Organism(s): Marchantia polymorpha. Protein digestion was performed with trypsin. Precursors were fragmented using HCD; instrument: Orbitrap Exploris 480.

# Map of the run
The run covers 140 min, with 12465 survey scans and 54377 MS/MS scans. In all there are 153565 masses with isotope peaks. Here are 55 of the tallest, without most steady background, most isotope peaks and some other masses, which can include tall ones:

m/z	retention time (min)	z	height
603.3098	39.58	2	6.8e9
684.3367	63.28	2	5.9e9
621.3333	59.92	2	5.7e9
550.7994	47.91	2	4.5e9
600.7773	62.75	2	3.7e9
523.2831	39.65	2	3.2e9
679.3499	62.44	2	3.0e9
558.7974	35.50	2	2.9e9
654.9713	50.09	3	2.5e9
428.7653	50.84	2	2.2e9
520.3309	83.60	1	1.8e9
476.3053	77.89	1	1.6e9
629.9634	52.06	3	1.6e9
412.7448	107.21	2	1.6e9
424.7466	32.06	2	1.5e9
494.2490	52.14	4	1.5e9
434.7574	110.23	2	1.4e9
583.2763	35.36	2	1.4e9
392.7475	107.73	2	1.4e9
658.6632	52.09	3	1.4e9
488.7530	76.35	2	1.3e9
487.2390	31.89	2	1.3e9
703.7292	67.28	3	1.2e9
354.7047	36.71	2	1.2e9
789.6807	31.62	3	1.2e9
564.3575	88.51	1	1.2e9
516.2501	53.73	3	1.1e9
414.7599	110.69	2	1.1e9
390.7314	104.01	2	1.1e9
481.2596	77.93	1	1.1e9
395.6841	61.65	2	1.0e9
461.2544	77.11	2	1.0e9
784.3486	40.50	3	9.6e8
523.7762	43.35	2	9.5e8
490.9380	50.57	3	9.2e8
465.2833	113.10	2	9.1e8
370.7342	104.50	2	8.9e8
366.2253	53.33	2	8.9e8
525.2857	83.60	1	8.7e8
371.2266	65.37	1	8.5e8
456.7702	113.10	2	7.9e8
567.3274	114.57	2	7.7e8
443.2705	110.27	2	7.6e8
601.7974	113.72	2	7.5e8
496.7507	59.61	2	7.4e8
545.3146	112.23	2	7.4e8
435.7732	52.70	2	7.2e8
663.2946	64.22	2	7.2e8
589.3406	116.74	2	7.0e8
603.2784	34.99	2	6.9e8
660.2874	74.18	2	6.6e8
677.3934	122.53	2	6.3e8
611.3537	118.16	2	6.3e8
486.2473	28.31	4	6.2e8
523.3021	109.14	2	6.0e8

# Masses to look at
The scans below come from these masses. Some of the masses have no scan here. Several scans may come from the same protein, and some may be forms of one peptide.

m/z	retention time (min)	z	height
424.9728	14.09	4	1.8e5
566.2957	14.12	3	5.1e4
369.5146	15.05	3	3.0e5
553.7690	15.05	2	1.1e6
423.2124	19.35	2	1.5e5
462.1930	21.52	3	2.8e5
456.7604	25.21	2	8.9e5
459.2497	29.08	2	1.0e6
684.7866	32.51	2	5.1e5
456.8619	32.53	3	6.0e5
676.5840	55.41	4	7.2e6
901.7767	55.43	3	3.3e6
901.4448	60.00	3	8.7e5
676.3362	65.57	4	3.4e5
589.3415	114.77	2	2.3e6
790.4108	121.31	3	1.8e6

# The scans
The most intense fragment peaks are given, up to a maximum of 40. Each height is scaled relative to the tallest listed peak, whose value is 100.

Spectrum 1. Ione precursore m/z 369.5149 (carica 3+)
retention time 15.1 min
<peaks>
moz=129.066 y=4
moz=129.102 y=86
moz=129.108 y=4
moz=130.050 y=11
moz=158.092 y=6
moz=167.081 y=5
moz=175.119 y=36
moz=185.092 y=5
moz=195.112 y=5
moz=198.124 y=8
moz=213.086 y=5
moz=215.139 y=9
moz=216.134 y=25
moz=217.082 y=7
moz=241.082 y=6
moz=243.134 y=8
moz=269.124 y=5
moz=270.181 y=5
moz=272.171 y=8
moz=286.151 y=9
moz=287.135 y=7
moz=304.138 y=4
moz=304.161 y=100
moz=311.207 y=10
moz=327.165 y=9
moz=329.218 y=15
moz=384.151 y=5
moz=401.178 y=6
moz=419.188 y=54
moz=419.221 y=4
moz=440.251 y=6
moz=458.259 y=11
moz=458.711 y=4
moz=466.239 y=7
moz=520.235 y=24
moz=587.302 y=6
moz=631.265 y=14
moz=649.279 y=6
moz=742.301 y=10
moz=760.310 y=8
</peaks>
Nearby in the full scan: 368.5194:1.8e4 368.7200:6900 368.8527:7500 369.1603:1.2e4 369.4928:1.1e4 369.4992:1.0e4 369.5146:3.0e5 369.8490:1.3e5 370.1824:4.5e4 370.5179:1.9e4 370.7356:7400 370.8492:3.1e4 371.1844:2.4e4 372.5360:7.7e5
Rank 1: SKIEETDER
ID confidence: 0.99
From: Uncharacterized protein (AXG93_4625s1090, A0A176VU92)
Labelled peaks: 158.092: y1-NH3, 175.119: y1, 198.124: b2-H2O, 215.139: int. IE-CO, 216.134: b2, 217.082: int. TD, 243.134: int. IE, 286.151: y2-H2O, 287.135: y2-NH3, 304.161: y2, 311.207: b3-H2O, 329.218: b3, 401.178: y3-H2O, 419.188: y3, 440.251: b4-H2O, 458.259: b4, 520.235: y4, 587.302: b5, 631.265: y5-H2O, 649.279: y5, 760.310: y6-H2O

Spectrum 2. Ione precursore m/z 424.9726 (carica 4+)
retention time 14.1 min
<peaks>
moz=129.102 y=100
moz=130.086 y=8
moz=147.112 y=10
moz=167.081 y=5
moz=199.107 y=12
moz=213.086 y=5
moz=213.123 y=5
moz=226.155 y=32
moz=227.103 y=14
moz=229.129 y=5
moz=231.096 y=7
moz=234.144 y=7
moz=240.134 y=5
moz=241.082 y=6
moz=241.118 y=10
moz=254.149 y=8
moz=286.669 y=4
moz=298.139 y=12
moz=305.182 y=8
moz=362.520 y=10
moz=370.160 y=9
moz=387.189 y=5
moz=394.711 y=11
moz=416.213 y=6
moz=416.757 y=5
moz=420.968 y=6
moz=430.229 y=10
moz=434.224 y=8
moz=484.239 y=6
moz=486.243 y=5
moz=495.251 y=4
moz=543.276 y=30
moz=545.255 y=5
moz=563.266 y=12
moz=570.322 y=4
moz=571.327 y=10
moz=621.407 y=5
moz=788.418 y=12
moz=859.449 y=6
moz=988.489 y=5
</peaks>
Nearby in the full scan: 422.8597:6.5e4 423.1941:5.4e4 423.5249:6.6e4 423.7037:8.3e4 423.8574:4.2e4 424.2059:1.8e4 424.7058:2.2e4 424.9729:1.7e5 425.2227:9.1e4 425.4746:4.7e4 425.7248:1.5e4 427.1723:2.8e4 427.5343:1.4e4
Rank 1: KEEPKPEAPKEEASK
ID confidence: 0.99
From: Uncharacterized protein (AXG93_1193s1030, A0A176WKX2)
Labelled peaks: 129.102: y1-H2O, 130.086: y1-NH3, 147.112: y1, 199.107: int. EP-CO, 226.155: int. PK, 227.103: int. EP, 234.144: y2, 240.134: b2-H2O, 241.118: b2-NH3, 298.139: int. PEA, 305.182: y3, 362.520: y10 3+, 370.160: b3-NH3, 387.189: b3, 394.711: y7 2+, 416.213: y4-H2O, 430.229: y8 2+, 434.224: y4, 484.239: b4, 495.251: b9-NH3 2+, 543.276: y10 2+, 545.255: y5-H2O, 563.266: y5, 788.418: y7, 859.449: y8, 988.489: y9

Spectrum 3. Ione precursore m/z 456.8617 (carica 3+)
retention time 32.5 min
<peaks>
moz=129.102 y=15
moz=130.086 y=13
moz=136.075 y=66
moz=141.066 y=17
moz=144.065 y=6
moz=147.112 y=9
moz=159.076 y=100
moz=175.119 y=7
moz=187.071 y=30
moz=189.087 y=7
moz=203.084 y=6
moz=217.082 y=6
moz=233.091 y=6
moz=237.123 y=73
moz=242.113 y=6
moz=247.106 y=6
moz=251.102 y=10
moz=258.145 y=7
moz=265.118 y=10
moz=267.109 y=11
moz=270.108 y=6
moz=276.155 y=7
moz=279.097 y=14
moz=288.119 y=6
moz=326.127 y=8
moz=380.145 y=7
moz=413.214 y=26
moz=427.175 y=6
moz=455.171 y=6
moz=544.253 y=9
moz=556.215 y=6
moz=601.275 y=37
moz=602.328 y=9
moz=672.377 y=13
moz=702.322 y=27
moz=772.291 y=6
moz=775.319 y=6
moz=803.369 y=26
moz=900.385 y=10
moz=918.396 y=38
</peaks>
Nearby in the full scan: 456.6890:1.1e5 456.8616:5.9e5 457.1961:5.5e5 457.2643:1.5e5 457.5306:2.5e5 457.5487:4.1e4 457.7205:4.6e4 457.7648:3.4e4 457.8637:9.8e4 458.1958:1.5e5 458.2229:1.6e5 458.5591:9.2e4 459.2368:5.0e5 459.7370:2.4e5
Rank 1: DATYDTTGMHEK
ID confidence: 0.99
From: Uncharacterized protein (AXG93_4625s1090, A0A176VU92)
Labelled peaks: 129.102: y1-H2O, 130.086: y1-NH3, 136.075: imm Y, 147.112: y1, 159.076: a2, 187.071: b2, 189.087: int. DT-CO, 217.082: int. DT, 237.123: int. TY-CO, 247.106: int. TY-H2O, 251.102: int. YD-CO, 258.145: y2-H2O, 265.118: int. TY, 267.109: int. HE, 270.108: b3-H2O, 276.155: y2, 279.097: int. YD, 288.119: b3, 326.127: int. GMH, 380.145: int. TYD, 413.214: y3, 427.175: int. TGMH, 455.171: int. GMHE, 544.253: y4, 601.275: y5, 702.322: y6, 803.369: y7, 900.385: y8-H2O, 918.396: y8

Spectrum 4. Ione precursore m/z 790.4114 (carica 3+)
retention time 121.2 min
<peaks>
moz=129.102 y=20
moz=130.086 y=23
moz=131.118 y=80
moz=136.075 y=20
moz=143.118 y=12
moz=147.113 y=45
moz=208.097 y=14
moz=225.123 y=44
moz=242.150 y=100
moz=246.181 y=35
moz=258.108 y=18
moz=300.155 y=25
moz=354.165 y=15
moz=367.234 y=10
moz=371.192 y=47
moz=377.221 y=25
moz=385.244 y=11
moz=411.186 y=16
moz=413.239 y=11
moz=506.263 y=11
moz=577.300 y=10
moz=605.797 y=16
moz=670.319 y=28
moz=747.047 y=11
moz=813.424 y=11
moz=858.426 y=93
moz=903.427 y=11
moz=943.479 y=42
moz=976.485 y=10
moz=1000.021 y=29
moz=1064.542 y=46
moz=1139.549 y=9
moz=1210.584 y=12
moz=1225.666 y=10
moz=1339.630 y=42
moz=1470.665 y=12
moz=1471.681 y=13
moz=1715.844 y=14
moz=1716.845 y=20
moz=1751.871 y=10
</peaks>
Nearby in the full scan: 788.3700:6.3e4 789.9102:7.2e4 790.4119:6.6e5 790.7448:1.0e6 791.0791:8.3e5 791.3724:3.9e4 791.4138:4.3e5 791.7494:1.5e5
Rank 1: LQELGIPFLRPSDYYAEMVK
ID confidence: 0.99
From: Uncharacterized protein (AXG93_4625s1090, A0A176VU92)
Labelled peaks: 129.102: y1-H2O, 130.086: y1-NH3, 136.075: imm Y, 147.113: y1, 225.123: b2-NH3, 242.150: b2, 246.181: y2, 258.108: int. QE, 300.155: int. ELG, 354.165: b3-NH3, 371.192: b3, 377.221: y3, 413.239: int. ELGI, 506.263: y4, 577.300: y5, 858.426: y14 2+, 903.427: y7, 943.479: y16 2+, 1000.021: y17 2+, 1064.542: y18 2+, 1715.844: y14, 1716.845: y14 M+1

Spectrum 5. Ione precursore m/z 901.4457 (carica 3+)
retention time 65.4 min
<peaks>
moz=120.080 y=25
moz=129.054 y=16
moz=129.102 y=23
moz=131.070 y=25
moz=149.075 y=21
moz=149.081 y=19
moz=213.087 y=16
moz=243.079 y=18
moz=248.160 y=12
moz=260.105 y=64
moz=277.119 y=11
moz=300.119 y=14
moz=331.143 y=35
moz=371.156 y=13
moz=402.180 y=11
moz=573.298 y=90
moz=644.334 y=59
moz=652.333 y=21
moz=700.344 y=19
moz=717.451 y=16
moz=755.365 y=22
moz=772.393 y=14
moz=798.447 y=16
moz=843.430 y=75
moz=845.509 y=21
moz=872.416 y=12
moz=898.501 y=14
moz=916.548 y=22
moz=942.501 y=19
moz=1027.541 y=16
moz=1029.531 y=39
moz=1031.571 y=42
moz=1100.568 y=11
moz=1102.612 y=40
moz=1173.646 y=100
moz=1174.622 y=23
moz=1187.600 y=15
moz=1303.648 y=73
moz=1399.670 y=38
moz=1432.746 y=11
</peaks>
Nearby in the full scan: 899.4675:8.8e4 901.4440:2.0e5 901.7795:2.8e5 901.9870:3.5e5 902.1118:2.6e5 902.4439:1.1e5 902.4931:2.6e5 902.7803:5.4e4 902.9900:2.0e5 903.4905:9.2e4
Rank 1: KKPTSAAVDEFEPDSASVAQAPSGNAK
ID confidence: 0.99
From: Eukaryotic translation initiation factor 5B (AXG93_4242s1090, A0A176VVP8)
Labelled peaks: 120.080: imm F, 129.102: b2 2+, 213.087: int. PD, 277.119: int. EF, 300.119: int. PDS, 371.156: int. PDSA, 573.298: y6, 644.334: y7, 652.333: b12 2+, 700.344: y15 2+, 755.365: y8-NH3, 772.393: y8, 843.430: y9, 898.501: b9, 942.501: y10, 1027.541: b10, 1029.531: y11, 1100.568: y12, 1187.600: y13, 1303.648: b12, 1399.670: y15

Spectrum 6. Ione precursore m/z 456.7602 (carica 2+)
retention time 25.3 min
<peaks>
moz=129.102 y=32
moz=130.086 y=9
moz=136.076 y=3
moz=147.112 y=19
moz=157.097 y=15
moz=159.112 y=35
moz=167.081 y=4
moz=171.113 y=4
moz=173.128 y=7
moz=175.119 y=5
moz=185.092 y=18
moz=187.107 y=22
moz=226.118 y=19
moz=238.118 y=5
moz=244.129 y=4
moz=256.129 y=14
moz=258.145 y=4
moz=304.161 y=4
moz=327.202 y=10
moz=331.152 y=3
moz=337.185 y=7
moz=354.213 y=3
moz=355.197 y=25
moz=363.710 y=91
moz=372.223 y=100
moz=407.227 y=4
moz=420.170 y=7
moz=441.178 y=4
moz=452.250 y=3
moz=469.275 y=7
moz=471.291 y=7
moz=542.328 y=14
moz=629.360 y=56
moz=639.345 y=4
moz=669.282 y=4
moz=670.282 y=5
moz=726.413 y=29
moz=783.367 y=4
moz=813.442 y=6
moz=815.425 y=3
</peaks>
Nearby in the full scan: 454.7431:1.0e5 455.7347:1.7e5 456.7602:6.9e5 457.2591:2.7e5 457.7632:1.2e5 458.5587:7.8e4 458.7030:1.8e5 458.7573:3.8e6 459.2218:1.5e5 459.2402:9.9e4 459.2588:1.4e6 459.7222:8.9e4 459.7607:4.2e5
Rank 1: VSPSAVPQK
ID confidence: 0.99
From: SBP-type domain-containing protein (AXG93_4794s1130, A0A176VGP9)
Labelled peaks: 129.102: y1-H2O, 130.086: y1-NH3, 147.112: y1, 157.097: int. SP-CO, 159.112: a2, 167.081: int. SP-H2O, 171.113: int. AV, 185.092: int. SP, 187.107: b2, 226.118: int. PQ, 238.118: int. PSA-H2O, 256.129: int. PSA, 258.145: y2-NH3, 354.213: y3-H2O, 355.197: y3-NH3, 363.710: y7 2+, 372.223: y3, 407.227: y8 2+, 452.250: int. PSAVP, 471.291: y4, 542.328: y5, 629.360: y6, 726.413: y7, 813.442: y8

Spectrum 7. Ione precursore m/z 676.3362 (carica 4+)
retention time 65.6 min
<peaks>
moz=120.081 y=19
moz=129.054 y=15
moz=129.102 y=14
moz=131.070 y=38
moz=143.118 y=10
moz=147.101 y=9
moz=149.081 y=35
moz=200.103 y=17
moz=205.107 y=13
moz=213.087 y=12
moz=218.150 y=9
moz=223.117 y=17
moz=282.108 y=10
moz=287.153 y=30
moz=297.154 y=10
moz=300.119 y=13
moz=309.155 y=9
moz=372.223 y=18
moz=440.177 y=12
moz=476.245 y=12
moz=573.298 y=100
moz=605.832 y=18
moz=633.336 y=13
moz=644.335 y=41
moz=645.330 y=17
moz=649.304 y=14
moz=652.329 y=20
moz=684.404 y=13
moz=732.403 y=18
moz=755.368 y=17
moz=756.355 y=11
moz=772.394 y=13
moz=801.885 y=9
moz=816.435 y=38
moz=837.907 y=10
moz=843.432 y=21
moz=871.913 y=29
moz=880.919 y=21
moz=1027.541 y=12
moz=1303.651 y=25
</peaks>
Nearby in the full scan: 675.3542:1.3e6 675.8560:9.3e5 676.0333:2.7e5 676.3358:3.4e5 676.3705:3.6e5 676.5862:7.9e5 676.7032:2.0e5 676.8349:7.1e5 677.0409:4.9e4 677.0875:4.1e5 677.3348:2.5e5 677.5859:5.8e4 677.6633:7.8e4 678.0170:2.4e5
Same neutral mass as scan 5, in a different charge state and at about the same time. The peaks in common include that scan's b2 2+, b10, b12, b12 2+, y6, y7, y8 and y9.
Rank 1: KKPTSAAVDEFEPDSASVAQAPSGNAK
ID confidence: 0.90
From: Eukaryotic translation initiation factor 5B (AXG93_4242s1090, A0A176VVP8)
Labelled peaks: 120.081: imm F, 129.102: b2 2+, 200.103: int. AQ, 213.087: int. PD, 218.150: y2, 282.108: int. PDS-H2O, 287.153: y6 2+, 297.154: int. QAP, 300.119: int. PDS, 476.245: y5, 573.298: y6, 644.335: y7, 652.329: b12 2+, 684.404: b7, 755.368: y8-NH3, 756.355: y16-NH3 2+, 772.394: y8, 801.885: b15 2+, 843.432: y9, 871.913: b17-H2O 2+, 880.919: b17 2+, 1027.541: b10, 1303.651: b12

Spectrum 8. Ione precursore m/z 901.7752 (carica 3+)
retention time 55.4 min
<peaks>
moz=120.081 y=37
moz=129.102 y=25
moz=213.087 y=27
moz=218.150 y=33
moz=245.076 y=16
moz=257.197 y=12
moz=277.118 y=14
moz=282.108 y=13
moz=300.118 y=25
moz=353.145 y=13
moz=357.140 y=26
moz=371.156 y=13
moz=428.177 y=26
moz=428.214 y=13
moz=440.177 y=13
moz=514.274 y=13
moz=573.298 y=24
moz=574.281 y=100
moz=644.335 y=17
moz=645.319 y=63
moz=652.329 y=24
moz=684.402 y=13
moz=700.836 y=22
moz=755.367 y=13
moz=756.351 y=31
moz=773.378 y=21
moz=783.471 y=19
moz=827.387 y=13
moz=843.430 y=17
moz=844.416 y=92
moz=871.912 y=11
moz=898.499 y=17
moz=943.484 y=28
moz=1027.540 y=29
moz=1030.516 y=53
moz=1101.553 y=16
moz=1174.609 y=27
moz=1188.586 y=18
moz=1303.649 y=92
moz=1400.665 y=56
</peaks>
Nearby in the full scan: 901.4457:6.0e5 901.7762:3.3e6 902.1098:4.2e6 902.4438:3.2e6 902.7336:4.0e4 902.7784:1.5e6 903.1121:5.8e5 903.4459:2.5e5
Compared with scan 7, this peptide measures about 0.99 Da heavier. Recurring here: that scan's b2 2+, b7, b10, b12, b12 2+ and y2. Shifted by that mass: that scan's y6 to 574.281, y7 to 645.319, y8 to 773.378, y9 to 844.416.
Rank 1: KKPTSAAVDEFEPDSASVAQAPSGN(+0.98)AK
ID confidence: 0.95
From: Eukaryotic translation initiation factor 5B (AXG93_4242s1090, A0A176VVP8)
Labelled peaks: 120.081: imm F, 129.102: b2 2+, 213.087: int. PD, 218.150: y2, 245.076: int. DE, 257.197: b2, 277.118: int. EF, 282.108: int. PDS-H2O, 300.118: int. PDS, 357.140: int. PSGN(+0.98), 371.156: int. PDSA, 428.177: int. PSGN(+0.98)A, 428.214: int. PTSAA, 514.274: b10 2+, 574.281: y6, 645.319: y7, 652.329: b12 2+, 684.402: b7, 700.836: y15 2+, 755.367: y8-H2O, 756.351: y8-NH3, 773.378: y8, 783.471: b8, 827.387: y9-NH3, 844.416: y9, 871.912: b17-H2O 2+, 898.499: b9, 943.484: y10, 1027.540: b10, 1030.516: y11, 1101.553: y12, 1174.609: b11, 1188.586: y13, 1303.649: b12, 1400.665: y15

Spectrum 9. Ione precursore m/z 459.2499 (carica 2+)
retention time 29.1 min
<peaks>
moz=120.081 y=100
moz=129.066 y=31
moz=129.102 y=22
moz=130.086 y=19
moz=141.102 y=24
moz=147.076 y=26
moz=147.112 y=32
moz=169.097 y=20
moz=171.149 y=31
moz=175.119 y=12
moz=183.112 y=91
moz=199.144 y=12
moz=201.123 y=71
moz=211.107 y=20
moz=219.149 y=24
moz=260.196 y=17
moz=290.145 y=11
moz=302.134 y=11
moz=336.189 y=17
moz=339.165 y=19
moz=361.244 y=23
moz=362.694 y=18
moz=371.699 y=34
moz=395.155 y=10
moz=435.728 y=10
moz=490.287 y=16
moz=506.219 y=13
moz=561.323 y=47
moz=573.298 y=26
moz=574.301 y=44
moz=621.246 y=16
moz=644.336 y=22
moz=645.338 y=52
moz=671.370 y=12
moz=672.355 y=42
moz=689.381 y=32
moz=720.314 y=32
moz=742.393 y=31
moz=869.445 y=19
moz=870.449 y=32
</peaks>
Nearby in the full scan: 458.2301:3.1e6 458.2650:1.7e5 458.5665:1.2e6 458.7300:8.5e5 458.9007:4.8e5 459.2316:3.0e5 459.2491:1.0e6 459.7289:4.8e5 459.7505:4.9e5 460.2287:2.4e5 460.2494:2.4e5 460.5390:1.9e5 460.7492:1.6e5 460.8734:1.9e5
Rank 1: EVQAETLK
ID confidence: 0.99
From: Uncharacterized protein (AXG93_4625s1090, A0A176VU92)
Labelled peaks: 129.102: y1-H2O, 130.086: y1-NH3, 147.112: y1, 201.123: a2, 211.107: b2-H2O, 260.196: y2, 302.134: int. AET, 336.189: y6-H2O 2+, 339.165: b3-H2O, 361.244: y3, 490.287: y4, 561.323: y5, 671.370: y6-H2O, 672.355: y6-NH3, 689.381: y6

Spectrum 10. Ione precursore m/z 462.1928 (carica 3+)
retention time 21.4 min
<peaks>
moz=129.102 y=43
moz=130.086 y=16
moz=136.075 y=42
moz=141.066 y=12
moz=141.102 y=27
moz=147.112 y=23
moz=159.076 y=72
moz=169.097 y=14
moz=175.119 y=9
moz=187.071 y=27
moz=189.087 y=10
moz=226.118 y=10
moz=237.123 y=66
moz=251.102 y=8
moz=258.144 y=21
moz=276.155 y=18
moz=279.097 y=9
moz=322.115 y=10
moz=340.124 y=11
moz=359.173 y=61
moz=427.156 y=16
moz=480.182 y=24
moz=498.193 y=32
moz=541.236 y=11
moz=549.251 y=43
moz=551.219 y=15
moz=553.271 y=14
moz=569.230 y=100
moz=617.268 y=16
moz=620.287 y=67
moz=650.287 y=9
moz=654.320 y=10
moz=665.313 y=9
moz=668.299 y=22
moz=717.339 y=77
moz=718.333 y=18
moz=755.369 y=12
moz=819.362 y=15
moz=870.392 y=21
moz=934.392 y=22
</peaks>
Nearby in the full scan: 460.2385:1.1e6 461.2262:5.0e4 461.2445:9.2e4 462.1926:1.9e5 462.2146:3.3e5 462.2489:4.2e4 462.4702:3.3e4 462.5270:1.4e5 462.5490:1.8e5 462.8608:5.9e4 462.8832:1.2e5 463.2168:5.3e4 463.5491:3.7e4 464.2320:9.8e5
Compared with scan 3, the neutral mass is about 15.99 Da heavier. Shared peaks include that scan's b2, y1 and y2. Shifted by that mass: that scan's y5 to 617.268, y7 to 819.362, y8 to 934.392.
Rank 1: DATYDTTGM(+15.99)HEK
ID confidence: 0.99
From: Uncharacterized protein (AXG93_4625s1090, A0A176VU92)
Labelled peaks: 129.102: y1-H2O, 130.086: y1-NH3, 136.075: imm Y, 147.112: y1, 159.076: a2, 187.071: b2, 258.144: y2-H2O, 276.155: y2, 553.271: y5-CH4SO, 617.268: y5, 654.320: y6-CH4SO, 755.369: y7-CH4SO, 819.362: y7, 870.392: y8-CH4SO, 934.392: y8
Likely also present: DSHSAAVPAGSEEK (3+), giving 340.124: b3, 427.156: b4, 498.193: b5, 549.251: y5, 569.230: b6, 620.287: y6, 668.299: b7, 717.339: y7

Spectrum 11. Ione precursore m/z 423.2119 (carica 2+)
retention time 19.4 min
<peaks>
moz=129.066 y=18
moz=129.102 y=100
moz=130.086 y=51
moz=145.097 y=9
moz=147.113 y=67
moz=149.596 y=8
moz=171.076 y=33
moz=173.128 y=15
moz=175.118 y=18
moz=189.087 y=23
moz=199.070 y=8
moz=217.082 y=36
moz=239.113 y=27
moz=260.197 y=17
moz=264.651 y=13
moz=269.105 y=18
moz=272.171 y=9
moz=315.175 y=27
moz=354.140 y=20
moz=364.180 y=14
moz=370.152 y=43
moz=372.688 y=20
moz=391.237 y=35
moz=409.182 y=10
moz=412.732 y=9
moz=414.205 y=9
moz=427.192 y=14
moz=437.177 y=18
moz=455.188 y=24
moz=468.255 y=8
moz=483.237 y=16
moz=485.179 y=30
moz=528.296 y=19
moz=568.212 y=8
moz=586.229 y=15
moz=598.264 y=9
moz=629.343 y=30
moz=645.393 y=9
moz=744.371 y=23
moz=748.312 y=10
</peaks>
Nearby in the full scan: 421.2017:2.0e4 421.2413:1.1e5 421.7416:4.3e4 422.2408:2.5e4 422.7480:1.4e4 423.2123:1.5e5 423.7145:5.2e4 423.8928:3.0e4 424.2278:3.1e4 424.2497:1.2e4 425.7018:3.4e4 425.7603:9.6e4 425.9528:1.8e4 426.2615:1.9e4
Rank 1: TDTHMLK
ID confidence: 0.99
From: Uncharacterized protein (AXG93_4625s1090, A0A176VU92)
Labelled peaks: 129.102: y1-H2O, 130.086: y1-NH3, 147.113: y1, 189.087: a2, 199.070: b2-H2O, 217.082: b2, 239.113: int. TH, 260.197: y2, 264.651: y4 2+, 269.105: int. HM, 315.175: y5 2+, 354.140: int. DTH, 370.152: int. THM, 372.688: y6 2+, 391.237: y3, 414.205: parent-H2O 2+, 427.192: a4, 437.177: b4-H2O, 455.188: b4, 483.237: int. THML, 485.179: int. DTHM, 528.296: y4, 568.212: b5-H2O, 586.229: b5, 629.343: y5, 744.371: y6

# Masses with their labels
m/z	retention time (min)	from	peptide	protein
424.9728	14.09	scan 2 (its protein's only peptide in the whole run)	KEEPKPEAPKEEASK	Uncharacterized protein (A0A176WKX2) (rests on one peptide)
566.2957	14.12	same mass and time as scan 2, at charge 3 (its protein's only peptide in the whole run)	KEEPKPEAPKEEASK	Uncharacterized protein (A0A176WKX2) (rests on one peptide)
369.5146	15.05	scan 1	SKIEETDER	Uncharacterized protein (A0A176VU92)
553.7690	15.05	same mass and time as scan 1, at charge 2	SKIEETDER	Uncharacterized protein (A0A176VU92)
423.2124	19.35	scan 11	TDTHMLK	Uncharacterized protein (A0A176VU92)
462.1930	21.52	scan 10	DATYDTTGM(+15.99)HEK	Uncharacterized protein (A0A176VU92)
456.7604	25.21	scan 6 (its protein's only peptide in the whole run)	VSPSAVPQK	SBP-type domain-containing protein (A0A176VGP9) (rests on one peptide)
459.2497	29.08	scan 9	EVQAETLK	Uncharacterized protein (A0A176VU92)
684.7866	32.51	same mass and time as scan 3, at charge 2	DATYDTTGMHEK	Uncharacterized protein (A0A176VU92)
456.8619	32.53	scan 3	DATYDTTGMHEK	Uncharacterized protein (A0A176VU92)
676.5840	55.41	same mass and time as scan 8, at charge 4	KKPTSAAVDEFEPDSASVAQAPSGN(+0.98)AK	Eukaryotic translation initiation factor 5B (A0A176VVP8)
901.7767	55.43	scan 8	KKPTSAAVDEFEPDSASVAQAPSGN(+0.98)AK	Eukaryotic translation initiation factor 5B (A0A176VVP8)
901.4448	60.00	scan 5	KKPTSAAVDEFEPDSASVAQAPSGNAK	Eukaryotic translation initiation factor 5B (A0A176VVP8)
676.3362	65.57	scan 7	KKPTSAAVDEFEPDSASVAQAPSGNAK	Eukaryotic translation initiation factor 5B (A0A176VVP8)
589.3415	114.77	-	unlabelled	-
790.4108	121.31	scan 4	LQELGIPFLRPSDYYAEMVK	Uncharacterized protein (A0A176VU92)

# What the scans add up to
- Scans 1, 3, 4, 9, 10 and 11: 5 peptides of Uncharacterized protein (AXG93_4625s1090, A0A176VU92). These scans cover residues 36-47, 101-127, 137-145 and 157-164 of its 292 residues.